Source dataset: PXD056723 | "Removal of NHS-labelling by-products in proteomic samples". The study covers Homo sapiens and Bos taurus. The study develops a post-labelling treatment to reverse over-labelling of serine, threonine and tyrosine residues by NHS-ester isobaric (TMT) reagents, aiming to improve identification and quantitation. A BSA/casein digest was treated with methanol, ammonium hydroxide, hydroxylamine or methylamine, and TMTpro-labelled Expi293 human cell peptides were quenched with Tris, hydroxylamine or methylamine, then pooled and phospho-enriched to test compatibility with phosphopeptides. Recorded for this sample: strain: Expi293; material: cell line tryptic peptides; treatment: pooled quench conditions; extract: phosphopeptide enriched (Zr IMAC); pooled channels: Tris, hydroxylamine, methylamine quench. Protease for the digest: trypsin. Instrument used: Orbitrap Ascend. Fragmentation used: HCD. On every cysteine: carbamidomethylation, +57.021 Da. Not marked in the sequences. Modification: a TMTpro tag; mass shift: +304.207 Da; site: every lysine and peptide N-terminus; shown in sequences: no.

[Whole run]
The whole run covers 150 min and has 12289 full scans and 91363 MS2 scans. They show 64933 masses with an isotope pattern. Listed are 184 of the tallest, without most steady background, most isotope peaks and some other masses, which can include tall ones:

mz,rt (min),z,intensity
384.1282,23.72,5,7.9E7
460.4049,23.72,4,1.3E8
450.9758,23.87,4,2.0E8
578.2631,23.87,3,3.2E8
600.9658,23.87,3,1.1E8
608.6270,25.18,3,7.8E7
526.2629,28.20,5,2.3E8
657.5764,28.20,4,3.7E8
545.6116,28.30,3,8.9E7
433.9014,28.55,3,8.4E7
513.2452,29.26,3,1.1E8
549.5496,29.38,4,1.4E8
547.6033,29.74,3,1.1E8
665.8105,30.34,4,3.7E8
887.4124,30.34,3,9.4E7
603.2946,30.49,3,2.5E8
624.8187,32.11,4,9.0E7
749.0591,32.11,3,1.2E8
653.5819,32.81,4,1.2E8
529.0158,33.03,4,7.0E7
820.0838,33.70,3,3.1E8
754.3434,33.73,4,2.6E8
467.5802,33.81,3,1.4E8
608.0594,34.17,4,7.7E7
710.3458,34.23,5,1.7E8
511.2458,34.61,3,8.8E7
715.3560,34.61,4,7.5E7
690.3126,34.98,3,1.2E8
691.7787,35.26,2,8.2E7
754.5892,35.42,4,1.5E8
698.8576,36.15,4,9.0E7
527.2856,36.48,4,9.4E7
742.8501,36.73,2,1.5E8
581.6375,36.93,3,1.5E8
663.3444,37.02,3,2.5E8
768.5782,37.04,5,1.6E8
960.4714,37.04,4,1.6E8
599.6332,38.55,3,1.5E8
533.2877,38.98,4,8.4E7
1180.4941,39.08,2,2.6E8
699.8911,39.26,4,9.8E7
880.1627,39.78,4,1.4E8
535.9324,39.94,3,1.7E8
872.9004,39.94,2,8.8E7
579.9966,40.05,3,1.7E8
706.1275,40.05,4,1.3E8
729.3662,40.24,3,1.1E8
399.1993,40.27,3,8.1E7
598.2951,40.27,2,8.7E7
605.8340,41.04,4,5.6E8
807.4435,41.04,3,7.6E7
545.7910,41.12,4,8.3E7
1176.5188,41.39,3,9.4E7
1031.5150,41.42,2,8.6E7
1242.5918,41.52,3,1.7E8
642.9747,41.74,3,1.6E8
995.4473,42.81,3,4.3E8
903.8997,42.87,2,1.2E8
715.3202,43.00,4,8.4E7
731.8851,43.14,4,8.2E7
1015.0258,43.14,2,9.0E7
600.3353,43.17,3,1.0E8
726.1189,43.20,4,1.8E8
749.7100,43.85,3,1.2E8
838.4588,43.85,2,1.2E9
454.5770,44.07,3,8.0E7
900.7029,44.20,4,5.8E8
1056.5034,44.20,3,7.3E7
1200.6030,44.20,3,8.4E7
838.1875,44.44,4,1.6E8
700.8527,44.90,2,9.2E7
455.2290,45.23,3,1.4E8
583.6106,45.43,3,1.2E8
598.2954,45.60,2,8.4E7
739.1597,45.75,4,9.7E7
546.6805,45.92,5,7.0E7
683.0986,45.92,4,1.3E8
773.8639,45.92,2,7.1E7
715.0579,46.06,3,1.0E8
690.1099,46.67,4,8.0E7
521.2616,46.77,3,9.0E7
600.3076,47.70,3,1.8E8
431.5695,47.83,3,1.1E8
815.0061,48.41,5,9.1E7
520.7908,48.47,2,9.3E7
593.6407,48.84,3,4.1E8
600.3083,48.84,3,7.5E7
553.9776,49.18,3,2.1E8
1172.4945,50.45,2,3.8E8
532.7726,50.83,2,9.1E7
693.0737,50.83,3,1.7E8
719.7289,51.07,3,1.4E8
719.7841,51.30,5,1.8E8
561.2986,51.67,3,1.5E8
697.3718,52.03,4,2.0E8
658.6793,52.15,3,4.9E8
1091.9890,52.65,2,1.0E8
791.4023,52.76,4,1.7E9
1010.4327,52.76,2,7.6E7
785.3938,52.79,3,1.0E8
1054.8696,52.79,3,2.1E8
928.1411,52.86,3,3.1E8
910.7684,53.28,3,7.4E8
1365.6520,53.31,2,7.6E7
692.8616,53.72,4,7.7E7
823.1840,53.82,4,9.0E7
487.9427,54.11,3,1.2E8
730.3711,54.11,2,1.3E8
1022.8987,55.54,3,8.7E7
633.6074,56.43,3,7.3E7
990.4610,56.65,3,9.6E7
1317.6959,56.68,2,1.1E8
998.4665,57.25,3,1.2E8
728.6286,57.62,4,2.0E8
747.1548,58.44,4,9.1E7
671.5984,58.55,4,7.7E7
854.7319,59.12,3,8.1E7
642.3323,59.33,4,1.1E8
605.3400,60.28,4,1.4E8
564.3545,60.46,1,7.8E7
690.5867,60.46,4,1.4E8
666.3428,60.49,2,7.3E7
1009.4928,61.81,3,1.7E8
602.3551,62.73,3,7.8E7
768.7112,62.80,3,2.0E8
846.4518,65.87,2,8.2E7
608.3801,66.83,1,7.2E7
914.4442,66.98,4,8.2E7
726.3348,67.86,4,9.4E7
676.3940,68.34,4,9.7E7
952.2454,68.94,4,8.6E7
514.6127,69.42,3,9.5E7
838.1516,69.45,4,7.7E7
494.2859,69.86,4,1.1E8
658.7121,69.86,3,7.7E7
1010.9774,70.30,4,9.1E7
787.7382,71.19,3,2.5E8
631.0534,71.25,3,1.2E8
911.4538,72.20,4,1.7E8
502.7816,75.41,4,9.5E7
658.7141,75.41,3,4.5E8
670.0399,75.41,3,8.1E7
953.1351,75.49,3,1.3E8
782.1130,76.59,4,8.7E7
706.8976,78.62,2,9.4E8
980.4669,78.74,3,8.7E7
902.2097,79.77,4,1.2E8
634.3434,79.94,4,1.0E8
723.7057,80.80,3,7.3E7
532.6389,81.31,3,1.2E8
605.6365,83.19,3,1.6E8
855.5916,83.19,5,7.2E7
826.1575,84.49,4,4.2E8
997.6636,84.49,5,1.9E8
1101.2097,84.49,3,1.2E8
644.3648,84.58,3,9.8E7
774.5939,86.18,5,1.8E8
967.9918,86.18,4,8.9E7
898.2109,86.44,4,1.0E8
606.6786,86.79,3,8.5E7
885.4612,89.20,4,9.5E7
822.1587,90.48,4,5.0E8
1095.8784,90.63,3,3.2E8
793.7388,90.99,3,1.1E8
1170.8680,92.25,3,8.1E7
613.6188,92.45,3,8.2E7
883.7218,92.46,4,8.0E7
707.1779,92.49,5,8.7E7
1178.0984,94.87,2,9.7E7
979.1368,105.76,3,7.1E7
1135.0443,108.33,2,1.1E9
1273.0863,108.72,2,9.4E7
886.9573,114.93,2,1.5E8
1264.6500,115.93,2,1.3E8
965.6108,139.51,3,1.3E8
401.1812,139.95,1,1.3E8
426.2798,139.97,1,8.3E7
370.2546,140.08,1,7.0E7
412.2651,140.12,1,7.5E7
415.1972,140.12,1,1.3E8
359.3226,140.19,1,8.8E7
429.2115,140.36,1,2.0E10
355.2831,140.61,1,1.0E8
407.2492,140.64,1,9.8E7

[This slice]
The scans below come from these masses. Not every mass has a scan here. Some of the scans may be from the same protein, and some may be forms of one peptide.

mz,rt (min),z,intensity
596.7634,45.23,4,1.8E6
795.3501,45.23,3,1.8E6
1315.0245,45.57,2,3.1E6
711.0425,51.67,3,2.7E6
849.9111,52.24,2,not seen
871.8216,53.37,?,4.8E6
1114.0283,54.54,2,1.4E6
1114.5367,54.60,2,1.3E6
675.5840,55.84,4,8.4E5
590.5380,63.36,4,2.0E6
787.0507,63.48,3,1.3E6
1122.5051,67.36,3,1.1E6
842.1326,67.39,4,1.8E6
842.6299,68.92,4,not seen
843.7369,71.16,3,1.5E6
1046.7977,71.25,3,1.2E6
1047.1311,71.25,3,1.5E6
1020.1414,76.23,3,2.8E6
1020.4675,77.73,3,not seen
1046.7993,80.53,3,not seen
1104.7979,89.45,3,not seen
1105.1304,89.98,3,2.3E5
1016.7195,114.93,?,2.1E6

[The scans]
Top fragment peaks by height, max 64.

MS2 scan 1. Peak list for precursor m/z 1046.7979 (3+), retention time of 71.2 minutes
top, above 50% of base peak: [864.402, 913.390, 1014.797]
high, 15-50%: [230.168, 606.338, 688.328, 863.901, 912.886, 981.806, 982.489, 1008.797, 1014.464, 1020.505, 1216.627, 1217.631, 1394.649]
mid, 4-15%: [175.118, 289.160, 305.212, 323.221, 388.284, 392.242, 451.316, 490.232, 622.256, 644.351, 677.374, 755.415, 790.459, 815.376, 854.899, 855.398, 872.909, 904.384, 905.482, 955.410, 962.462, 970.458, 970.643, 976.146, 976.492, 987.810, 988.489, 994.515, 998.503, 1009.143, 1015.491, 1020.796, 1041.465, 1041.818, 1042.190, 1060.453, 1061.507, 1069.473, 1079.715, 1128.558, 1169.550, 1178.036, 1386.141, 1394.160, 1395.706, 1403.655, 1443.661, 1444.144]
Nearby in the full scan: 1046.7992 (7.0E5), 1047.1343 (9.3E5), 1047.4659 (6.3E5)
Plausible peptides:
1) SVDALDDLT(ph)PPSTAESGSRS(ph)PTSNGGR (tentative, 45%)
2) SVDALDDLT(ph)PPS(ph)TAESGSRSPTSNGGR (speculative, 15%)
3) SVDALDDLT(ph)PPSTAESGS(ph)RSPTSNGGR (speculative, 15%)
4) SVDALDDLT(ph)PPSTAES(ph)GSRSPTSNGGR (speculative, 15%)
The peaks do not settle the modification site.
Protein: Lipolysis-stimulated lipoprotein receptor (LSR, Q86X29)
Assignments, assuming the first: 864.402 is y_18-98^2 isotope, 1217.631 is b_9-98 isotope, 1216.627 is b_9-98, 863.901 is y_18-98^2, 912.886 is y_18^2, 1020.505 is b_7, 688.328 is y_7, 606.338 is b_3, 677.374 is b_4, 905.482 is b_6, 305.212 is whole tag, 392.242 is b_1, 175.118 is y_1, 904.384 is y_18-17^2, 790.459 is b_5, 289.160 is y_3, 490.232 is y_5, 815.376 is y_17-98^2

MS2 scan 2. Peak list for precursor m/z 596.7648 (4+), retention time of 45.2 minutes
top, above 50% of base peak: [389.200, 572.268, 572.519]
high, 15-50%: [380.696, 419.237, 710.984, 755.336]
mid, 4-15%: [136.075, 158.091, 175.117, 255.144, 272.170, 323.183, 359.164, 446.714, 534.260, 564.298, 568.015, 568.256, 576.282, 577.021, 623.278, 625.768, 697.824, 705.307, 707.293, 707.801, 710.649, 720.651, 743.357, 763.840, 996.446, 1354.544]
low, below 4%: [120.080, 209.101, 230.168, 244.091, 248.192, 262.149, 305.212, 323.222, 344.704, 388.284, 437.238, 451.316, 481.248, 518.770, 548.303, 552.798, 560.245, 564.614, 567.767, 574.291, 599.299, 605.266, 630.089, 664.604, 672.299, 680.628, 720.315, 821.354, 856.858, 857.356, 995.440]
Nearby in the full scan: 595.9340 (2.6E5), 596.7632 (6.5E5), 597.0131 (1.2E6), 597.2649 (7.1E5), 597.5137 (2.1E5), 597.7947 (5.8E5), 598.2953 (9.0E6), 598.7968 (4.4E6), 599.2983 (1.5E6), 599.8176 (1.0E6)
Plausible peptides:
1) S(ph)RDDLYDQDDSRDFPR (firm, 99%)
Protein: Lipolysis-stimulated lipoprotein receptor (LSR, Q86X29)
Assignments: 572.519 is prec-98^4 isotope, 572.268 is prec-98^4, 389.200 is y_6^2, 755.336 is b_10-98^2, 380.696 is b_4-98^2, 419.237 is y_3, 576.282 is b_7-98^2, 175.117 is y_1, 446.714 is y_7^2, 763.840 is y_12^2, 568.256 is y_9^2, 136.075 is Y immonium, 697.824 is b_9-98^2, 272.170 is y_2, 359.164 is int DSR, 707.801 is y_11^2 isotope, 158.091 is y_1-17, 534.260 is y_4, 707.293 is y_11^2, 625.768 is y_10^2, 255.144 is y_2-17, 323.183 is b_3-98^2, 518.770 is b_6-98^2, 120.080 is F immonium, 305.212 is whole tag, 437.238 is b_5-98^2, 821.354 is y_13^2, 244.091 is int DQ

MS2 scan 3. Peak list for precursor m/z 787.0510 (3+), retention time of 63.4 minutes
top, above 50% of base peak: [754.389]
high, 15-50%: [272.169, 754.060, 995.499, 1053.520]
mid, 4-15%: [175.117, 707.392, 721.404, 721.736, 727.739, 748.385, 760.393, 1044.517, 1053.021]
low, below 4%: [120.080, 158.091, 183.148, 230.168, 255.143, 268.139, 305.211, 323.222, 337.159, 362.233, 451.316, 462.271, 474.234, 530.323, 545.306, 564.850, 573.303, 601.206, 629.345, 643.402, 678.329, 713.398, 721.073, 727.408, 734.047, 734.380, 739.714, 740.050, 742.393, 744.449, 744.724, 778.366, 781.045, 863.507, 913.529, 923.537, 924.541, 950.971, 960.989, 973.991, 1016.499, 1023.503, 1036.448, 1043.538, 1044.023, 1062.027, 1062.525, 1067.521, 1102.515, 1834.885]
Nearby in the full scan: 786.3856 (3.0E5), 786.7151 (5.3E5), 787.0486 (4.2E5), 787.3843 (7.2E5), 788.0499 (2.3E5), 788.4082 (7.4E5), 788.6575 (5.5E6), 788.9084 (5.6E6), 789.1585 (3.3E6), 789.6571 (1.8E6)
Plausible peptides:
1) GPALTPIRDEEWGGHS(ph)PR (firm, 99%)
Protein: Lipolysis-stimulated lipoprotein receptor (LSR, Q86X29)
Assignments: 754.389 is prec-98^3, 272.169 is y_2, 995.499 is b_16-98^2, 175.117 is y_1, 1044.517 is b_17-98^2 isotope, 362.233 is b_1, 744.449 is b_5, 960.989 is b_15^2, 778.366 is y_7-98, 268.139 is y_5-98^2, 781.045 is prec-18^3, 1036.448 is y_9-98, 742.393 is b_11^2, 530.323 is b_3, 643.402 is b_4, 1044.023 is b_17-98^2, 305.211 is whole tag, 158.091 is y_1-17, 255.143 is y_2-17

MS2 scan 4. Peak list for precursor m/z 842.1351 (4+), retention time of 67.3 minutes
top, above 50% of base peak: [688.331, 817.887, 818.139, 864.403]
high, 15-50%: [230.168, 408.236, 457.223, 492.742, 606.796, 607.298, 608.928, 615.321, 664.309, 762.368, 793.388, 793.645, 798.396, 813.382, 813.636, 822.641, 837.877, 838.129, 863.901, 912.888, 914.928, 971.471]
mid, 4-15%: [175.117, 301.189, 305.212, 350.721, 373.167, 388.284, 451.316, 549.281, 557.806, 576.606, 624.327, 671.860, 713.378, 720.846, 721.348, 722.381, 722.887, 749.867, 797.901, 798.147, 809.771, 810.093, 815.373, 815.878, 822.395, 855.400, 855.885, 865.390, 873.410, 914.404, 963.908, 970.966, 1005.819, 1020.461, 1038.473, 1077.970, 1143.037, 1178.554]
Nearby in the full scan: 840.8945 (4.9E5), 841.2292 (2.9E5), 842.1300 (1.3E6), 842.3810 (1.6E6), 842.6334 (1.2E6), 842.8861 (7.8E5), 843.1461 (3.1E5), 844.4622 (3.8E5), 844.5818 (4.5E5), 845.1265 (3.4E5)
Plausible peptides:
1) ARS(ph)VDALDDLTPPSTAESGSRS(ph)PTSNGGR (tentative, 55%)
2) ARS(ph)VDALDDLTPPSTAESGS(ph)RSPTSNGGR (speculative, 10%)
3) ARS(ph)VDALDDLTPPSTAES(ph)GSRSPTSNGGR (speculative, 10%)
4) ARS(ph)VDALDDLTPPS(ph)TAESGSRSPTSNGGR (speculative, 10%)
The peaks do not settle the modification site.
Protein: Lipolysis-stimulated lipoprotein receptor (LSR, Q86X29)
Assignments, assuming the first: 864.403 is y_18-98^2 isotope, 688.331 is y_7, 457.223 is b_5^2, 863.901 is y_18-98^2, 912.888 is y_18^2, 762.368 is b_11-18^2, 664.309 is b_9^2, 838.129 is prec-17^4 isotope, 615.321 is b_9-98^2, 608.928 is y_18^3, 837.877 is prec-17^4, 492.742 is b_6^2, 971.471 is y_20-98^2 isotope, 607.298 is b_8^2 isotope, 408.236 is b_5-98^2, 606.796 is b_8^2, 815.878 is y_17-98^2 isotope, 722.887 is b_11-98^2 isotope, 301.189 is b_3-98^2, 305.212 is whole tag, 721.348 is b_10^2 isotope, 557.806 is b_8-98^2, 720.846 is b_10^2, 350.721 is b_4-98^2, 549.281 is b_7^2, 815.373 is y_17-98^2, 175.117 is y_1, 671.860 is b_10-98^2, 722.381 is b_11-98^2, 970.966 is y_20-98^2

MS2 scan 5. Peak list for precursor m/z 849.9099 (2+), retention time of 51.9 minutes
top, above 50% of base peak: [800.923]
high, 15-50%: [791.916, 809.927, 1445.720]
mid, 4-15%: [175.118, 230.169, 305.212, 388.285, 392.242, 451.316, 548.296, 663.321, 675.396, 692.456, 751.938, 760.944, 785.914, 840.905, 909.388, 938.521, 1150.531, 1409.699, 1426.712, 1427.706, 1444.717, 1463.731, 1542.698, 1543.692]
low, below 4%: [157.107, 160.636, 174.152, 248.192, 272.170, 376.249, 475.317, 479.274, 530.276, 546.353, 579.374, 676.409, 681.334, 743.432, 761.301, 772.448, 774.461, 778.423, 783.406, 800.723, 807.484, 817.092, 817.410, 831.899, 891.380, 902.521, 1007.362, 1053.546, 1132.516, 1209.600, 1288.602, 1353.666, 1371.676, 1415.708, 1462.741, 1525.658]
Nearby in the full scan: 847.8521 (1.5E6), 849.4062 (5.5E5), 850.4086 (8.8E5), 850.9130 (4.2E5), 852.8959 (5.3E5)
Plausible peptides:
1) SSS(ph)DMDLQK (firm, 98%)
Protein: SH3 domain-containing protein 19 (SH3D19, Q5HYK7)
Assignments: 800.923 is prec-98^2, 451.316 is y_1, 692.456 is y_3, 305.212 is whole tag, 909.388 is b_6-98, 938.521 is y_5, 840.905 is prec-18^2, 392.242 is b_1, 1150.531 is b_8-98, 663.321 is b_4-98, 548.296 is b_3-98, 1007.362 is b_6, 579.374 is y_2, 761.301 is b_4, 807.484 is y_4, 1053.546 is y_6, 1209.600 is y_8-98, 479.274 is b_2

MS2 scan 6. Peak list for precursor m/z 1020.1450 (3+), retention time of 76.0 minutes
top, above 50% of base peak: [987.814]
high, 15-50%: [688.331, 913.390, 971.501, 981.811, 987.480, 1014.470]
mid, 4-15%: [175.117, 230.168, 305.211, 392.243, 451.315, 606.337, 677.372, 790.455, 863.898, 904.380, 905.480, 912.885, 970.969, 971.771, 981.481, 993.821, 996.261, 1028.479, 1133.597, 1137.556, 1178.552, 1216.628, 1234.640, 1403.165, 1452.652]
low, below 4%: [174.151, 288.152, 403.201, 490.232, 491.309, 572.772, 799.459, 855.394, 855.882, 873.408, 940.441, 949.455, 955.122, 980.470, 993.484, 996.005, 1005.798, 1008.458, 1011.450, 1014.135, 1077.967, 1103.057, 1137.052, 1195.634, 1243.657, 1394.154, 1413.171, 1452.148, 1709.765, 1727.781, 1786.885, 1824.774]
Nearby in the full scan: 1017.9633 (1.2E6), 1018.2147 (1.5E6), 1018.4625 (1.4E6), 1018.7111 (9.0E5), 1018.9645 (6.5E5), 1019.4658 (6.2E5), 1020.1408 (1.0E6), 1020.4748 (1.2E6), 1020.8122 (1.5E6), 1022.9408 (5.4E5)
Plausible peptides:
1) SVDALDDLTPPSTAESGSRS(ph)PTSNGGR (fair, 75%)
2) SVDALDDLTPPSTAES(ph)GSRSPTSNGGR (speculative, 10%)
3) SVDALDDLTPPSTAESGS(ph)RSPTSNGGR (speculative, 10%)
The peaks do not settle the modification site.
Protein: Lipolysis-stimulated lipoprotein receptor (LSR, Q86X29)
Assignments, assuming the first: 987.480 is prec-98^3, 688.331 is y_7, 1014.470 is prec-17^3, 913.390 is y_18^2 isotope, 1234.640 is b_9, 606.337 is b_3, 912.885 is y_18^2, 863.898 is y_18-98^2, 905.480 is b_6, 677.372 is b_4, 305.211 is whole tag, 1133.597 is b_8, 790.455 is b_5, 175.117 is y_1, 1028.479 is y_21-98^2, 970.969 is y_20-98^2, 392.243 is b_1, 904.380 is y_18-17^2, 1216.628 is b_9-18, 1014.135 is prec-18^3, 1137.052 is b_20-98^2, 572.772 is y_12-98^2, 1824.774 is y_18, 491.309 is b_2, 403.201 is y_4, 1011.450 is y_20-17^2, 490.232 is y_5

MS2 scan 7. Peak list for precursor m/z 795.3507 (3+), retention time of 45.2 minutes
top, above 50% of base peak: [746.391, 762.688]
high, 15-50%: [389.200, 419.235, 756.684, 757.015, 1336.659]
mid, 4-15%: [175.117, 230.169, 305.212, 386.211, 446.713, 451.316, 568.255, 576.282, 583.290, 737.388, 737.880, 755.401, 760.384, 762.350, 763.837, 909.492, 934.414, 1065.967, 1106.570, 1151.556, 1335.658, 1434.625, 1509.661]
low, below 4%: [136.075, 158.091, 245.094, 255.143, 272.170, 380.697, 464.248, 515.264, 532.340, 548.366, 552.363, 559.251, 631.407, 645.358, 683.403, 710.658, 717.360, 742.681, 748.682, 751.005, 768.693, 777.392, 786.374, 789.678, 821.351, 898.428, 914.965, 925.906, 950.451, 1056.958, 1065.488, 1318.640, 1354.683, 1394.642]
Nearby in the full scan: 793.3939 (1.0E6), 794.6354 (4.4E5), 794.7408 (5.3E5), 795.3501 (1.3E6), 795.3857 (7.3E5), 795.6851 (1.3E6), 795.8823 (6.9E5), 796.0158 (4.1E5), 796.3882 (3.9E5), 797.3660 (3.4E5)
Same neutral mass as scan 2, in a different charge state and at about the same time. The peaks in common include that scan's y_1, y_2, y_3, y_6^2, y_7^2, y_9^2, y_12^2 and y_13^2.
Plausible peptides:
1) S(ph)RDDLYDQDDSRDFPR (firm, 99%)
Protein: Lipolysis-stimulated lipoprotein receptor (LSR, Q86X29)
Assignments: 762.688 is prec-98^3, 389.200 is y_6^2, 419.235 is y_3, 934.414 is b_13-98^2, 175.117 is y_1, 568.255 is y_9^2, 1151.556 is b_7-98, 446.713 is y_7^2, 763.837 is y_12^2, 760.384 is b_4-98, 1509.661 is b_10-98, 576.282 is b_7-98^2, 305.212 is whole tag, 272.170 is y_2, 1394.642 is b_9-98, 136.075 is Y immonium, 255.143 is y_2-17, 380.697 is b_4-98^2, 559.251 is b_6-17^2, 821.351 is y_13^2, 777.392 is y_6, 158.091 is y_1-17, 645.358 is b_3-98, 789.678 is prec-17^3

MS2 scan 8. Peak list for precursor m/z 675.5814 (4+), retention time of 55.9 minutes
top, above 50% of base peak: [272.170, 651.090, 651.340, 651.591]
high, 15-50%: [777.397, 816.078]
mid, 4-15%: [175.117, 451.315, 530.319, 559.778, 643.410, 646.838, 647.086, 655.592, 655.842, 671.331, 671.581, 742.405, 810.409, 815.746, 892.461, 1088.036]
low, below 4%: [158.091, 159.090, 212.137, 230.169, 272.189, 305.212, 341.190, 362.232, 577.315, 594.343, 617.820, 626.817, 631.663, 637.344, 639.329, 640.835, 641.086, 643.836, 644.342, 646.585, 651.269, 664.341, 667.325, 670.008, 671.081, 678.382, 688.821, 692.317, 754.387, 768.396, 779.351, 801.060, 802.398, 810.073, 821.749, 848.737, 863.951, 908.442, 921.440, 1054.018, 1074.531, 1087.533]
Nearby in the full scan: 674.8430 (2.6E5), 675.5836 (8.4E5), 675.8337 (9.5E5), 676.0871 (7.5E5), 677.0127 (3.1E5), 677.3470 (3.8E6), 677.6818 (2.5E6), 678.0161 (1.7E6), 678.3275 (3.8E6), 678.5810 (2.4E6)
Against scan 3, the neutral mass is about 340.17 Da heavier. Shared peaks include scan 3's b_1, b_3, b_4, b_11^2, y_1 and y_2.
Plausible peptides:
1) GPALTPIRDEEWGGHSPRS(ph)PR (firm, 98%)
Protein: Lipolysis-stimulated lipoprotein receptor (LSR, Q86X29)
Assignments: 651.340 is prec-98^4 isotope, 651.591 is prec-98^4 2nd isotope, 651.090 is prec-98^4, 272.170 is y_2, 175.117 is y_1, 892.461 is b_14^2, 671.331 is prec-17^4, 530.319 is b_3, 643.410 is b_4, 742.405 is b_11^2, 559.778 is y_10-98^2, 671.581 is prec-17^4 isotope, 305.212 is whole tag, 754.387 is b_18^3, 692.317 is y_5, 362.232 is b_1, 670.008 is b_16^3, 341.190 is y_3-98, 594.343 is y_5-98, 159.090 is W immonium, 779.351 is y_6, 863.951 is b_13^2, 688.821 is y_12-98^2, 671.081 is prec-18^4, 158.091 is y_1-17

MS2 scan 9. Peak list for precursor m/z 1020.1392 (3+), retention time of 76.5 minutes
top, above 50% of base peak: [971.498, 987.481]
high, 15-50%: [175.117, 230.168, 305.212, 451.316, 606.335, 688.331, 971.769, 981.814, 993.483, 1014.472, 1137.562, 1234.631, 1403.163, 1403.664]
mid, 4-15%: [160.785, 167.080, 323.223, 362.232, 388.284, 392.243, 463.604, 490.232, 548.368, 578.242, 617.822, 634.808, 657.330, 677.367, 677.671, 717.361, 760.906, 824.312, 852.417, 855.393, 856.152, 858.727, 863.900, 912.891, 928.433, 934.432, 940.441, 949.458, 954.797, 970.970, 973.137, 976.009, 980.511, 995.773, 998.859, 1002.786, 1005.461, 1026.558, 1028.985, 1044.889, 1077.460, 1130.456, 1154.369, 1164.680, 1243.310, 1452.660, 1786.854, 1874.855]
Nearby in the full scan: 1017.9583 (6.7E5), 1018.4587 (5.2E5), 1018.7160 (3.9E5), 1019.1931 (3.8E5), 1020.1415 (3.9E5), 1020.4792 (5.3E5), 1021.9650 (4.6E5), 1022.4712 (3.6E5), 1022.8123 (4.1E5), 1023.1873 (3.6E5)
Plausible peptides:
1) SVDALDDLTPPSTAESGSRS(ph)PTSNGGR (fair, 70%)
2) SVDALDDLTPPSTAESGS(ph)RSPTSNGGR (speculative, 10%)
The peaks do not settle the modification site.
Protein: Lipolysis-stimulated lipoprotein receptor (LSR, Q86X29)
Assignments, assuming the first: 987.481 is prec-98^3, 305.212 is whole tag, 606.335 is b_3, 175.117 is y_1, 688.331 is y_7, 1234.631 is b_9, 1014.472 is prec-17^3, 863.900 is y_18-98^2, 912.891 is y_18^2, 392.243 is b_1, 677.367 is b_4, 970.970 is y_20-98^2, 490.232 is y_5, 1077.460 is y_21^2, 578.242 is y_11^2

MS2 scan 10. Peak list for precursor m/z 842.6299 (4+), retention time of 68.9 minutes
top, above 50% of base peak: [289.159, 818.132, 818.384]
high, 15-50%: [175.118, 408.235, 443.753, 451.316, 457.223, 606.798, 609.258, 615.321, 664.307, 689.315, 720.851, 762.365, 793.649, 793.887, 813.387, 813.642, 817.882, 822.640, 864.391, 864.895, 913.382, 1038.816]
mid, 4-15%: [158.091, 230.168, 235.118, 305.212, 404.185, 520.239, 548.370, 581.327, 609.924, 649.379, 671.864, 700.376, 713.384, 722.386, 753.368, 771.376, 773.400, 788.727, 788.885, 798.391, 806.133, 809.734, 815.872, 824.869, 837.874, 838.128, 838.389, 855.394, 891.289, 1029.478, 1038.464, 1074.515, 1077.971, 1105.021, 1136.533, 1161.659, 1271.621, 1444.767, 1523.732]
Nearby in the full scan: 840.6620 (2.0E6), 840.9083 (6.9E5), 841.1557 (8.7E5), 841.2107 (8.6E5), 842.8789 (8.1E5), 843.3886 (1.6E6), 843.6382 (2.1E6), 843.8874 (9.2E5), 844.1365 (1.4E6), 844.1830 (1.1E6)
Plausible peptides:
1) ARS(ph)VDALDDLTPPS(ph)TAESGSRSPTSN(deam)GGR isolated at M+1 (good, 90%)
Protein: Lipolysis-stimulated lipoprotein receptor (LSR, Q86X29)
Assignments: 818.132 is prec-98^4 isotope, 289.159 is y_3, 818.384 is prec-98^4 2nd isotope, 817.882 is prec-98^4, 664.307 is b_9^2, 175.118 is y_1, 864.391 is b_21^3, 689.315 is y_7, 762.365 is b_11-18^2, 720.851 is b_10^2, 457.223 is b_5^2, 615.321 is b_9-98^2, 913.382 is y_18^2, 408.235 is b_5-98^2, 609.258 is y_18^3, 606.798 is b_8^2, 443.753 is b_6-98^2, 722.386 is b_11-98^2, 671.864 is b_10-98^2, 838.128 is prec-17^4, 815.872 is y_17-98^2, 771.376 is b_11^2, 305.212 is whole tag, 158.091 is y_1-17, 837.874 is prec-18^4, 404.185 is y_4, 1077.971 is y_21^2, 1523.732 is b_11-18

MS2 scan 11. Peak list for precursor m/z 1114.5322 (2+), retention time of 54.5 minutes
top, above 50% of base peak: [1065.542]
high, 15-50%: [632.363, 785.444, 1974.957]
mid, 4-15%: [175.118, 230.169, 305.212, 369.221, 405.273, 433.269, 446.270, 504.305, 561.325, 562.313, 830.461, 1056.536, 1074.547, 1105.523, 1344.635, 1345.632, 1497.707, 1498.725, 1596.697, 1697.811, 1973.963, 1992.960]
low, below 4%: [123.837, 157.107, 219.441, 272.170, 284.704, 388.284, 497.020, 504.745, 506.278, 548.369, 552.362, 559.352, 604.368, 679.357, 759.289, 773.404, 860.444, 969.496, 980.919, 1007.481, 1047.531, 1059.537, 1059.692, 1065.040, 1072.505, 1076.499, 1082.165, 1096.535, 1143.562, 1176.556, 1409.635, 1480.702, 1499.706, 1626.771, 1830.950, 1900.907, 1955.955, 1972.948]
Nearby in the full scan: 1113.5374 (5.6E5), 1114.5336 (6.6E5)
Plausible peptides:
1) QAGAPGGSSGSGGS(ph)PELSALR isolated at M+1 (tentative, 45%)
2) QAGAPGGS(ph)SGSGGSPELSALR isolated at M+1 (speculative, 15%)
3) QAGAPGGSS(ph)GSGGSPELSALR isolated at M+1 (speculative, 15%)
4) QAGAPGGSSGS(ph)GGSPELSALR isolated at M+1 (speculative, 10%)
The peaks do not settle the modification site.
Protein: Angiomotin-like protein 2 (AMOTL2, Q9Y2J4)
Assignments, assuming the first: 1065.542 is prec-98^2 isotope, 785.444 is y_7, 632.363 is b_4, 1056.536 is b_10-18, 1074.547 is b_10, 1105.523 is prec-17^2, 175.118 is y_1, 433.269 is b_1, 1345.632 is b_14-98 isotope, 1497.707 is y_17-98, 1344.635 is b_14-98, 504.305 is b_2, 561.325 is b_3, 305.212 is whole tag, 446.270 is y_4, 405.273 is a_1, 604.368 is a_4, 1065.040 is prec-98^2, 559.352 is y_5, 1143.562 is b_11-18, 157.107 is y_1-18

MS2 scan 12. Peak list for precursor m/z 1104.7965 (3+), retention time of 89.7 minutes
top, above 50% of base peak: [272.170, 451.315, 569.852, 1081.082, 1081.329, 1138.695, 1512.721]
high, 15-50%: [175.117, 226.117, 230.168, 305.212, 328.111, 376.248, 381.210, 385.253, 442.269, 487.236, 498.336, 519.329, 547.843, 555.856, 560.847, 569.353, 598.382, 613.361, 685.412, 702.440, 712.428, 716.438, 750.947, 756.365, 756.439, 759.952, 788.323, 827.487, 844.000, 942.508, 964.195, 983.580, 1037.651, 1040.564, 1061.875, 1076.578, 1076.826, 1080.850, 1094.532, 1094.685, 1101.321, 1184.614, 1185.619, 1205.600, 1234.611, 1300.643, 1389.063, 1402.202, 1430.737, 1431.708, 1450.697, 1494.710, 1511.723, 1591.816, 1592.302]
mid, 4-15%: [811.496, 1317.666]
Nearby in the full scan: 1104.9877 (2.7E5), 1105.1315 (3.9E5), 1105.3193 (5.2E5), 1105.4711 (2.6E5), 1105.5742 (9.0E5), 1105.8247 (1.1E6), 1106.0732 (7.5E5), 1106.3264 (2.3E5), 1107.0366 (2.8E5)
Plausible peptides:
1) HSTS(ph)GTDEGEDGDEPDDGSNDVVDLLPR (speculative, 30%)
2) HS(ph)TSGTDEGEDGDEPDDGSNDVVDLLPR (speculative, 30%)
3) HST(ph)SGTDEGEDGDEPDDGSNDVVDLLPR (speculative, 15%)
4) HSTSGT(ph)DEGEDGDEPDDGSNDVVDLLPR (speculative, 15%)
The peaks do not settle the modification site.
Protein: Cytoskeleton-associated protein 5 (CKAP5, Q14008)
Assignments, assuming the first: 272.170 is y_2, 1512.721 is y_14 isotope, 1511.723 is y_14, 498.336 is y_4, 1185.619 is y_11 isotope, 1184.614 is y_11, 613.361 is y_5, 175.117 is y_1, 442.269 is b_1, 305.212 is whole tag, 385.253 is y_3, 712.428 is y_6, 1040.564 is y_9, 756.365 is y_14^2, 328.111 is int PDD, 811.496 is y_7

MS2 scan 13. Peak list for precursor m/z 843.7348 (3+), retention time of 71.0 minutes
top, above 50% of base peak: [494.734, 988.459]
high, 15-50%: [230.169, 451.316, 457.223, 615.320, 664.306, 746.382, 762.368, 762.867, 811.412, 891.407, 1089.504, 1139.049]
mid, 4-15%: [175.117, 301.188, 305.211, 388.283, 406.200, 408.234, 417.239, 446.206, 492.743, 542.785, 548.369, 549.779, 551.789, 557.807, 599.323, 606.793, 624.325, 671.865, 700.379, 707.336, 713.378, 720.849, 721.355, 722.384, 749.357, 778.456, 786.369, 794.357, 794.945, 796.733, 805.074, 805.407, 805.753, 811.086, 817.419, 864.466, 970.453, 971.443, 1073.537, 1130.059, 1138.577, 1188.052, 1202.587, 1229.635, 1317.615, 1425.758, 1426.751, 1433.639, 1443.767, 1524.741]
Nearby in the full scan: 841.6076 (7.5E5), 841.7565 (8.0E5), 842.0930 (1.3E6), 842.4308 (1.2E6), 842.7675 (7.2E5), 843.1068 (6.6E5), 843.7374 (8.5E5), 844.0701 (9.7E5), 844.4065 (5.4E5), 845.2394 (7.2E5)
Plausible peptides:
1) ARS(ph)VDALDDLTPPSTAESGSR (firm, 99%)
Protein: Lipolysis-stimulated lipoprotein receptor (LSR, Q86X29)
Assignments: 988.459 is y_10, 494.734 is y_10^2, 891.407 is y_9, 762.867 is b_11-18^2 isotope, 762.368 is b_11-18^2, 664.306 is b_9^2, 615.320 is b_9-98^2, 457.223 is b_5^2, 1089.504 is y_11, 606.793 is b_8^2, 721.355 is b_10^2 isotope, 175.117 is y_1, 492.743 is b_6^2, 1202.587 is y_12, 305.211 is whole tag, 794.357 is y_8, 408.234 is b_5-98^2, 671.865 is b_10-98^2, 722.384 is b_11-98^2, 1317.615 is y_13, 720.849 is b_10^2, 557.807 is b_8-98^2, 1443.767 is b_11-98, 1229.635 is b_9-98, 970.453 is y_10-18, 301.188 is b_3-98^2, 446.206 is y_9^2, 406.200 is y_4

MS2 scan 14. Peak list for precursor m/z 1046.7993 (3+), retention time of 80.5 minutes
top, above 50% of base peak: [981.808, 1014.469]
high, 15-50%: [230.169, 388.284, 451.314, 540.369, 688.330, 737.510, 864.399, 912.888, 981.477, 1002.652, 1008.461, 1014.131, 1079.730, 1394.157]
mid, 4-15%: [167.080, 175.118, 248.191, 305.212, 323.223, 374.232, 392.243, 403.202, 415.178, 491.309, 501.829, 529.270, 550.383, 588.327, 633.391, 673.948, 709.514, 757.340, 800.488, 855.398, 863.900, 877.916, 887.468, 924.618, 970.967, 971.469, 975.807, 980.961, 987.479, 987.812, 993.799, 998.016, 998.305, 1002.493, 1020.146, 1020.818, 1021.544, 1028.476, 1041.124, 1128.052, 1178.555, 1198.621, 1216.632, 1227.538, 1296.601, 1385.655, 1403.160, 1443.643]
Plausible peptides:
1) S(ph)VDALDDLTPPSTAESGSRS(ph)PTSNGGR (tentative, 50%)
2) S(ph)VDALDDLTPPS(ph)TAESGSRSPTSNGGR (speculative, 15%)
3) S(ph)VDALDDLTPPSTAES(ph)GSRSPTSNGGR (speculative, 10%)
4) S(ph)VDALDDLTPPSTAESGS(ph)RSPTSNGGR (speculative, 10%)
The peaks do not settle the modification site.
Protein: Lipolysis-stimulated lipoprotein receptor (LSR, Q86X29)
Assignments, assuming the first: 1014.131 is prec-98^3, 864.399 is y_18-98^2 isotope, 688.330 is y_7, 912.888 is y_18^2, 863.900 is y_18-98^2, 1002.493 is b_7-98, 588.327 is b_3-98, 305.212 is whole tag, 1216.632 is b_9-98, 1041.124 is prec-17^3, 971.469 is y_20-98^2 isotope, 1296.601 is b_9-18, 887.468 is b_6-98, 1028.476 is y_21-98^2, 175.118 is y_1, 970.967 is y_20-98^2, 757.340 is b_4, 403.202 is y_4

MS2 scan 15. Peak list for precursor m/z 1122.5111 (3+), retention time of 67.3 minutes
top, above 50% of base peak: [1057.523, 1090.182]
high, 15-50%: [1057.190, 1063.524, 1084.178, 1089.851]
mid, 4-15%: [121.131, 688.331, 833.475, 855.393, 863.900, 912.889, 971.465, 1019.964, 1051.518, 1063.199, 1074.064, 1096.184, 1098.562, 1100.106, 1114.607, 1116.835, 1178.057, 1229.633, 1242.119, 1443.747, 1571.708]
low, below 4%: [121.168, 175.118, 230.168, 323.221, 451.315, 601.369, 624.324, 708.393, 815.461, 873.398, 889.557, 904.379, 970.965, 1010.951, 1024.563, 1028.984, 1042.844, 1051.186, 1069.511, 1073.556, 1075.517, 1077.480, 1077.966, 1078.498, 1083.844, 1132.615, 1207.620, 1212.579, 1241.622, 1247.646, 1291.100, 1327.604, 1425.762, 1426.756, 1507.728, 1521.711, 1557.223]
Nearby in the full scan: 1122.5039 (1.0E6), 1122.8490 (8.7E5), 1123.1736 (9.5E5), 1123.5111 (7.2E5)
Plausible peptides:
1) ARSVDALDDLT(ph)PPSTAESGSRS(ph)PTSNGGR (speculative, 25%)
2) ARS(ph)VDALDDLTPPSTAES(ph)GSRSPTSNGGR (speculative, 15%)
3) ARSVDALDDLT(ph)PPSTAES(ph)GSRSPTSNGGR (speculative, 15%)
4) ARS(ph)VDALDDLTPPS(ph)TAESGSRSPTSNGGR (speculative, 10%)
The peaks do not settle the modification site.
Protein: Lipolysis-stimulated lipoprotein receptor (LSR, Q86X29), if the peptide is right
Assignments, assuming the first: 1089.851 is prec-98^3, 688.331 is y_7, 912.889 is y_18^2, 863.900 is y_18-98^2, 1116.835 is prec-17^3, 1114.607 is b_8-18, 833.475 is b_5, 1229.633 is b_9-18, 815.461 is b_5-18, 1132.615 is b_8, 904.379 is y_18-17^2, 175.118 is y_1, 624.324 is b_9^2, 1010.951 is y_20-98^2, 601.369 is b_3-18, 1247.646 is b_9

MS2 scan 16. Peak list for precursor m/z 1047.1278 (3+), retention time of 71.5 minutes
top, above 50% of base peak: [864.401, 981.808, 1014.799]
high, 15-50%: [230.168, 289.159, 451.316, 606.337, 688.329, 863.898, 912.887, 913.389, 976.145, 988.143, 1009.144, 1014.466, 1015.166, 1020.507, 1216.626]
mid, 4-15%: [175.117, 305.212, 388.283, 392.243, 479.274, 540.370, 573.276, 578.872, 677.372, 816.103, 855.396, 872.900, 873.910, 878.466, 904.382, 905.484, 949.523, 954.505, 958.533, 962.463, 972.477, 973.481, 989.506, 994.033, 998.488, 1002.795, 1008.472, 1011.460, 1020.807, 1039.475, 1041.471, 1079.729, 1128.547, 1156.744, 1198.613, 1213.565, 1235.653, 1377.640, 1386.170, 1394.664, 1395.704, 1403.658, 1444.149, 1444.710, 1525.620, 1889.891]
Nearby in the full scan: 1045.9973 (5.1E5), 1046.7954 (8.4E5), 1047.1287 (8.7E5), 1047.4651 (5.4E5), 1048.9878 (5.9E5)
Plausible peptides:
1) SVDALDDLT(ph)PPSTAESGSRS(ph)PTSNGGR isolated at M+1 (tentative, 40%)
2) SVDALDDLT(ph)PPS(ph)TAESGSRSPTSNGGR isolated at M+1 (speculative, 15%)
3) SVDALDDLT(ph)PPSTAES(ph)GSRSPTSNGGR isolated at M+1 (speculative, 15%)
4) SVDALDDLT(ph)PPSTAESGS(ph)RSPTSNGGR isolated at M+1 (speculative, 10%)
The peaks do not settle the modification site.
Protein: Lipolysis-stimulated lipoprotein receptor (LSR, Q86X29), if the peptide is right
Assignments, assuming the first: 864.401 is y_18-98^2 isotope, 1216.626 is b_9-98, 913.389 is y_18^2 isotope, 1020.507 is b_7, 863.898 is y_18-98^2, 688.329 is y_7, 912.887 is y_18^2, 606.337 is b_3, 289.159 is y_3, 175.117 is y_1, 904.382 is y_18-17^2, 392.243 is b_1, 305.212 is whole tag, 677.372 is b_4, 905.484 is b_6, 1525.620 is y_15-18

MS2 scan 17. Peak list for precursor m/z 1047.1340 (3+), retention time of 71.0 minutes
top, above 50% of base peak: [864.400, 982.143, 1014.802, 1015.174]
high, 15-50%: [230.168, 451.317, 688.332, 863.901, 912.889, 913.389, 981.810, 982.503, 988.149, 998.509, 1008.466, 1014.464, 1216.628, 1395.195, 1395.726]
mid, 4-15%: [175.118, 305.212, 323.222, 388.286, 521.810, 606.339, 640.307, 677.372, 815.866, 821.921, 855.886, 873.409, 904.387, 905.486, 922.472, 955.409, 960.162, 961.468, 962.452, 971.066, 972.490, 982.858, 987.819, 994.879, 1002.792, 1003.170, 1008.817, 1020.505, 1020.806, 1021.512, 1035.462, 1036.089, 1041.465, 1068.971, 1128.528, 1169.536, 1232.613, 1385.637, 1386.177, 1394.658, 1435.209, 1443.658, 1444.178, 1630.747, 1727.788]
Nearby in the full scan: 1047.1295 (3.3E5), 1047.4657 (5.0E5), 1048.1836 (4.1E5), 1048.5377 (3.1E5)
Plausible peptides:
1) SVDALDDLT(ph)PPSTAESGSRS(ph)PTSNGGR isolated at M+1 (tentative, 40%)
2) SVDALDDLT(ph)PPSTAESGS(ph)RSPTSNGGR isolated at M+1 (speculative, 15%)
3) SVDALDDLT(ph)PPS(ph)TAESGSRSPTSNGGR isolated at M+1 (speculative, 15%)
4) SVDALDDLT(ph)PPSTAES(ph)GSRSPTSNGGR isolated at M+1 (speculative, 15%)
The peaks do not settle the modification site.
Protein: Lipolysis-stimulated lipoprotein receptor (LSR, Q86X29)
Assignments, assuming the first: 864.400 is y_18-98^2 isotope, 913.389 is y_18^2 isotope, 1216.628 is b_9-98, 863.901 is y_18-98^2, 912.889 is y_18^2, 688.332 is y_7, 1021.512 is b_7 isotope, 175.118 is y_1, 905.486 is b_6, 305.212 is whole tag, 606.339 is b_3, 677.372 is b_4, 1020.505 is b_7, 994.879 is y_19-17^2, 904.387 is y_18-17^2

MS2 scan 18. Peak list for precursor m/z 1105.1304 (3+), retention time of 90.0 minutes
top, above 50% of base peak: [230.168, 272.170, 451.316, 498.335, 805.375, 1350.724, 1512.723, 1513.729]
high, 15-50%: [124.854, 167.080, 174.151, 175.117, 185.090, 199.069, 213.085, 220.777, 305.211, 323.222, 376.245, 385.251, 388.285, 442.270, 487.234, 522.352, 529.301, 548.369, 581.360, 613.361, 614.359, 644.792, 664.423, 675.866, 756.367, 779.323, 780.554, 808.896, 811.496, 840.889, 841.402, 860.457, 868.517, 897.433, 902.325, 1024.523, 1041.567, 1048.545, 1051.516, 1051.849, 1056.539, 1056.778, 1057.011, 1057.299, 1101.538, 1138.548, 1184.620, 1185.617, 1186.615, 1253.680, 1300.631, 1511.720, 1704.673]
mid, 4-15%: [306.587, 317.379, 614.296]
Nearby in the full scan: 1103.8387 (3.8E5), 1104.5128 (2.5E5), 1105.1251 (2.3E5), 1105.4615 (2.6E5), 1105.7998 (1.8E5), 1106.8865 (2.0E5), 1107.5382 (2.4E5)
Plausible peptides:
1) HSTS(ph)GTDEGEDGDEPDDGSNDVVDLLPR isolated at M+1 (tentative, 45%)
2) HST(ph)SGTDEGEDGDEPDDGSNDVVDLLPR isolated at M+1 (speculative, 20%)
3) HSTSGT(ph)DEGEDGDEPDDGSNDVVDLLPR isolated at M+1 (speculative, 20%)
4) HS(ph)TSGTDEGEDGDEPDDGSNDVVDLLPR isolated at M+1 (speculative, 5%)
The peaks do not settle the modification site.
Protein: Cytoskeleton-associated protein 5 (CKAP5, Q14008)
Assignments, assuming the first: 272.170 is y_2, 1513.729 is y_14 2nd isotope, 1512.723 is y_14 isotope, 498.335 is y_4, 175.117 is y_1, 1186.615 is y_11 2nd isotope, 1511.720 is y_14, 1185.617 is y_11 isotope, 442.270 is b_1, 305.211 is whole tag, 529.301 is b_2, 614.359 is y_5 isotope, 385.251 is y_3, 1184.620 is y_11, 756.367 is y_14^2, 811.496 is y_7, 613.361 is y_5

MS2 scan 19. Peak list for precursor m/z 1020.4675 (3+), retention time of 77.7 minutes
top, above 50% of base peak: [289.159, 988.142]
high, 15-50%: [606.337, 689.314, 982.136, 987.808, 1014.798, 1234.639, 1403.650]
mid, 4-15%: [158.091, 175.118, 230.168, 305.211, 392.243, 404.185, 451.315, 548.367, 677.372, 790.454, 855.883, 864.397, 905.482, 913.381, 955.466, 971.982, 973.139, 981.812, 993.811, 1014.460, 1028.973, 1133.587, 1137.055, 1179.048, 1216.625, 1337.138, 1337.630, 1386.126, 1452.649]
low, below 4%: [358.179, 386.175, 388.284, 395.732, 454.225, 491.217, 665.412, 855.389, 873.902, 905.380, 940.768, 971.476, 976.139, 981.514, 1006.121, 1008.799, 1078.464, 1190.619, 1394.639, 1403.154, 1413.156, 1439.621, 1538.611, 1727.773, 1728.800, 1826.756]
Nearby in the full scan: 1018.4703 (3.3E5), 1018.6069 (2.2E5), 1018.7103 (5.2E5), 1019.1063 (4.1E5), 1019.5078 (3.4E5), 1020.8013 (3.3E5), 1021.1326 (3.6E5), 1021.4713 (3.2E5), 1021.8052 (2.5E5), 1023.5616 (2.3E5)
Plausible peptides:
1) SVDALDDLTPPS(ph)TAESGSRSPTSN(deam)GGR (good, 90%)
Protein: Lipolysis-stimulated lipoprotein receptor (LSR, Q86X29)
Assignments: 988.142 is prec-98^3 isotope, 289.159 is y_3, 987.808 is prec-98^3, 689.314 is y_7, 606.337 is b_3, 1014.798 is prec-17^3, 1234.639 is b_9, 913.381 is y_18^2, 864.397 is y_18-98^2, 677.372 is b_4, 905.482 is b_6, 1337.630 is b_24-98^2 isotope, 305.211 is whole tag, 175.118 is y_1, 1137.055 is b_20-98^2, 1133.587 is b_8, 404.185 is y_4, 392.243 is b_1, 1014.460 is prec-18^3, 1216.625 is b_9-18, 1386.126 is b_24^2, 1028.973 is y_21-98^2, 158.091 is y_1-17, 790.454 is b_5, 1337.138 is b_24-98^2, 386.175 is y_4-18, 1727.773 is y_18-98, 491.217 is y_5

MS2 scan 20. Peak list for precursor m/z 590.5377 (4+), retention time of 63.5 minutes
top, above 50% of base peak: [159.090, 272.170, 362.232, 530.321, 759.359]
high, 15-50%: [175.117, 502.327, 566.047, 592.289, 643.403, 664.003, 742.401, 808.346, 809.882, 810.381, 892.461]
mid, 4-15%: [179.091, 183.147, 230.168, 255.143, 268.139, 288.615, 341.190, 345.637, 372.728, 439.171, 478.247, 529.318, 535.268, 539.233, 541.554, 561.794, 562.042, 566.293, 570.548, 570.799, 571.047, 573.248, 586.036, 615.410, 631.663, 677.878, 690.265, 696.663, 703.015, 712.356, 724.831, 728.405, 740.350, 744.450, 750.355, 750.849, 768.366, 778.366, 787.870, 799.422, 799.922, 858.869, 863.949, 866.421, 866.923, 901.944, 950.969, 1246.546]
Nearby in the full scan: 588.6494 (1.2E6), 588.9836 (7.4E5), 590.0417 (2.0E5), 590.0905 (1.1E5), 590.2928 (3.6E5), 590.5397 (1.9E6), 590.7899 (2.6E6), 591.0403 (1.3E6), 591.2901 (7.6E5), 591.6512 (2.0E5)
Same neutral mass as scan 3, in a different charge state and at about the same time. Shared peaks include that scan's b_1, b_3, b_4, b_5, b_11^2, y_1 and y_2.
Plausible peptides:
1) GPALTPIRDEEWGGHS(ph)PR (firm, 99%)
Protein: Lipolysis-stimulated lipoprotein receptor (LSR, Q86X29)
Assignments: 272.170 is y_2, 530.321 is b_3, 759.359 is y_13-98^2, 362.232 is b_1, 159.090 is W immonium, 643.403 is b_4, 742.401 is b_11^2, 592.289 is y_6-98, 175.117 is y_1, 810.381 is y_14-98^2 isotope, 809.882 is y_14-98^2, 502.327 is a_3, 808.346 is y_13^2, 566.047 is prec-98^4, 892.461 is b_14^2, 566.293 is prec-98^4 isotope, 690.265 is y_6, 744.450 is b_5, 740.350 is int PIRDEE, 478.247 is y_4-98, 535.268 is y_5-98, 615.410 is a_4, 341.190 is y_3-98, 677.878 is b_10^2, 866.923 is y_15-98^2 isotope, 696.663 is b_16^3, 539.233 is y_13^3, 858.869 is y_14^2, 255.143 is y_2-17, 863.949 is b_13^2, 268.139 is y_5-98^2, 345.637 is y_6^2, 778.366 is y_7-98, 288.615 is y_4^2, 586.036 is prec-18^4, 866.421 is y_15-98^2, 901.944 is y_16-98^2

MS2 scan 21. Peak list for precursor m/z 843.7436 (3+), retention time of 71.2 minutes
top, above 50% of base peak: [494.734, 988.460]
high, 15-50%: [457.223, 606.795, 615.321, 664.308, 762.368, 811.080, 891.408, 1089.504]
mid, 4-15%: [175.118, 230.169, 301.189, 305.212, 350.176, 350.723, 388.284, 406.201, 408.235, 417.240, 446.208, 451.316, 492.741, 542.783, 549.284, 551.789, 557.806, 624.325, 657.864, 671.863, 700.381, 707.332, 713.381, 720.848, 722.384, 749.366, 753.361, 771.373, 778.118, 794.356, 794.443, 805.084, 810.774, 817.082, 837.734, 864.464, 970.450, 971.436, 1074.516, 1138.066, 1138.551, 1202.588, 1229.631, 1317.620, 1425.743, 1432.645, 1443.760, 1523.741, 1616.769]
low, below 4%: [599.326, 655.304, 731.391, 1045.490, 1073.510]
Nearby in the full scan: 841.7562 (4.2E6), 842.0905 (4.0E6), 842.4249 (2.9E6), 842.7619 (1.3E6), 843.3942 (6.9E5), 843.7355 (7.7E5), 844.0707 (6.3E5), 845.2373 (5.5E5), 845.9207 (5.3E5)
Same precursor as scan 13 and at about the same time. The peaks in common include scan 13's y_8, y_9, y_9^2, y_10, y_10^2, y_11, y_12 and y_13.
Plausible peptides:
1) ARS(ph)VDALDDLTPPSTAESGSR (firm, 99%)
Protein: Lipolysis-stimulated lipoprotein receptor (LSR, Q86X29)
Assignments: 988.460 is y_10, 494.734 is y_10^2, 762.368 is b_11-18^2, 664.308 is b_9^2, 891.408 is y_9, 457.223 is b_5^2, 615.321 is b_9-98^2, 811.080 is prec-98^3, 1089.504 is y_11, 606.795 is b_8^2, 1202.588 is y_12, 492.741 is b_6^2, 722.384 is b_11-98^2, 794.356 is y_8, 1317.620 is y_13, 406.201 is y_4, 720.848 is b_10^2, 837.734 is prec-18^3, 671.863 is b_10-98^2, 175.118 is y_1, 1616.769 is y_16, 408.235 is b_5-98^2, 1523.741 is b_11-18, 446.208 is y_9^2, 557.806 is b_8-98^2, 771.373 is b_11^2, 971.436 is y_10-17, 301.189 is b_3-98^2, 707.332 is y_7, 970.450 is y_10-18, 1443.760 is b_11-98, 1229.631 is b_9-98, 1432.645 is y_14, 549.284 is b_7^2, 350.723 is b_4-98^2, 350.176 is b_3^2, 305.212 is whole tag, 655.304 is b_9-18^2

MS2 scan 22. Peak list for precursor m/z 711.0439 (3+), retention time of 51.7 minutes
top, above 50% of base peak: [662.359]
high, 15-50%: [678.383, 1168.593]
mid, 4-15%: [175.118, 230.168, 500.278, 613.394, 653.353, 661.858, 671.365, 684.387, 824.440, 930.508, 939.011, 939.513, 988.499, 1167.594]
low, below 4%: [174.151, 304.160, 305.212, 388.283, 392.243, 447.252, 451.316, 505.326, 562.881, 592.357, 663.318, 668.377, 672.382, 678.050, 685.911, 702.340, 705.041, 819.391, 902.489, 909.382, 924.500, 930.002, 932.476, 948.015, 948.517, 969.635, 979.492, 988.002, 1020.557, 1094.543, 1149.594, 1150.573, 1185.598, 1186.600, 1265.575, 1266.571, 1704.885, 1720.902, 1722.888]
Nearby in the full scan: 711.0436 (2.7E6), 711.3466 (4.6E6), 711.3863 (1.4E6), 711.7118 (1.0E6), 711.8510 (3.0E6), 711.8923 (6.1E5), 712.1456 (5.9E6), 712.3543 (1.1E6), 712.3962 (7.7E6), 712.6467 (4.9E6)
Plausible peptides:
1) SSS(ph)DMDLQKK (tentative, 45%)
2) SS(ph)SDMDLQKK (tentative, 45%)
The peaks do not settle the modification site.
Protein: SH3 domain-containing protein 19 (SH3D19, Q5HYK7)
Assignments, assuming the first: 678.383 is prec-98^3, 562.881 is y_4^2, 392.243 is b_1, 305.212 is whole tag, 1722.888 is y_9-17, 685.911 is y_6^2, 451.316 is y_1, 909.382 is b_6-98, 705.041 is prec-18^3, 663.318 is b_4-98

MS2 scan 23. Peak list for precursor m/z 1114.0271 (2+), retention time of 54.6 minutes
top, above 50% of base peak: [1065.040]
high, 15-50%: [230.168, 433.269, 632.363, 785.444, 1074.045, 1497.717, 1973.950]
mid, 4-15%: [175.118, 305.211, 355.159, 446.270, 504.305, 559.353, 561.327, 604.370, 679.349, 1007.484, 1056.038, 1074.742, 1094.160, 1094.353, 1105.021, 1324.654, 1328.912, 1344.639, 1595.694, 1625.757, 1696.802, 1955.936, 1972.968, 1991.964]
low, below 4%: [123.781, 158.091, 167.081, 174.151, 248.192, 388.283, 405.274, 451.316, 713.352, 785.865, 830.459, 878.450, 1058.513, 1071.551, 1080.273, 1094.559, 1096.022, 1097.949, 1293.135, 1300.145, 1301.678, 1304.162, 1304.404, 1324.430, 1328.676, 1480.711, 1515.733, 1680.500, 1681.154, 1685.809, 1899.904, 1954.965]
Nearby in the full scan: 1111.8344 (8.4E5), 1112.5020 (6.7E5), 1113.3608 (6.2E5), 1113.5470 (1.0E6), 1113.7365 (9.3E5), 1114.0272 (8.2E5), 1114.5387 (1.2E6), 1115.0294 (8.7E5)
Plausible peptides:
1) QAGAPGGSSGSGGS(ph)PELSALR (fair, 70%)
2) QAGAPGGSS(ph)GSGGSPELSALR (speculative, 5%)
3) QAGAPGGS(ph)SGSGGSPELSALR (speculative, 5%)
4) QAGAPGGSSGS(ph)GGSPELSALR (speculative, 5%)
The peaks do not settle the modification site.
Protein: Angiomotin-like protein 2 (AMOTL2, Q9Y2J4)
Assignments, assuming the first: 1065.040 is prec-98^2, 785.444 is y_7, 632.363 is b_4, 433.269 is b_1, 1497.717 is y_17-98, 1344.639 is b_14-98, 1105.021 is prec-18^2, 305.211 is whole tag, 175.118 is y_1, 1595.694 is y_17, 561.327 is b_3, 604.370 is a_4, 1696.802 is y_20-98, 559.353 is y_5, 504.305 is b_2, 446.270 is y_4, 1954.965 is b_20-98, 405.274 is a_1, 158.091 is y_1-17

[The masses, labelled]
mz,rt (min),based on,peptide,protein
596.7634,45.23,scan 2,S(ph)RDDLYDQDDSRDFPR,LSR
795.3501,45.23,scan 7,S(ph)RDDLYDQDDSRDFPR,LSR
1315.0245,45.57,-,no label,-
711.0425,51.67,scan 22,SSS(ph)DMDLQKK (site uncertain),SH3D19
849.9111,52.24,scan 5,SSS(ph)DMDLQK,SH3D19
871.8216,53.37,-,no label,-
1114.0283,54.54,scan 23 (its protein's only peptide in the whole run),QAGAPGGSSGSGGS(ph)PELSALR (site uncertain),AMOTL2 (rests on one peptide)
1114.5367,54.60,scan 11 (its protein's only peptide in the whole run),QAGAPGGSSGSGGS(ph)PELSALR isolated at M+1 (site uncertain),AMOTL2 (rests on one peptide)
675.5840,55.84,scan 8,GPALTPIRDEEWGGHSPRS(ph)PR,LSR
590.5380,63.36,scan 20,GPALTPIRDEEWGGHS(ph)PR,LSR
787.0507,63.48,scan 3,GPALTPIRDEEWGGHS(ph)PR,LSR
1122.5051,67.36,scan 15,ARSVDALDDLT(ph)PPSTAESGSRS(ph)PTSNGGR (only a guess),"LSR, if the peptide is right"
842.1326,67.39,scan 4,ARS(ph)VDALDDLTPPSTAESGSRS(ph)PTSNGGR (site uncertain),LSR
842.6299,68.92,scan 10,ARS(ph)VDALDDLTPPS(ph)TAESGSRSPTSN(deam)GGR isolated at M+1,LSR
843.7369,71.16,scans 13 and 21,ARS(ph)VDALDDLTPPSTAESGSR,LSR
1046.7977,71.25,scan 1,SVDALDDLT(ph)PPSTAESGSRS(ph)PTSNGGR (site uncertain),LSR
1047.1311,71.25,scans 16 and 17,SVDALDDLT(ph)PPSTAESGSRS(ph)PTSNGGR isolated at M+1 (only a guess),"LSR, if the peptide is right"
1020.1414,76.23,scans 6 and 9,SVDALDDLTPPSTAESGSRS(ph)PTSNGGR (site uncertain),LSR
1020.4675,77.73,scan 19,SVDALDDLTPPS(ph)TAESGSRSPTSN(deam)GGR,LSR
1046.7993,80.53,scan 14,S(ph)VDALDDLTPPSTAESGSRS(ph)PTSNGGR (site uncertain),LSR
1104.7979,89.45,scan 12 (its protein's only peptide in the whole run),HSTS(ph)GTDEGEDGDEPDDGSNDVVDLLPR (site uncertain),CKAP5 (rests on one peptide)
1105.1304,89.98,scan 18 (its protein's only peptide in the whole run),HSTS(ph)GTDEGEDGDEPDDGSNDVVDLLPR isolated at M+1 (site uncertain),CKAP5 (rests on one peptide)
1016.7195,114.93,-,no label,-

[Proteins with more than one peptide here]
- Scans 1, 2, 3, 4, 6, 7, 8, 9, 10, 13, 14, 17, 19, 20 and 21: 6 peptides of Lipolysis-stimulated lipoprotein receptor (LSR, Q86X29). These scans cover residues 449-469, 491-519 and 530-545 of its 649 residues. Scans 15 and 16 may belong here too.
- Scans 5 and 22: 2 peptides of SH3 domain-containing protein 19 (SH3D19, Q5HYK7). These scans cover residues 367-376 of its 790 residues.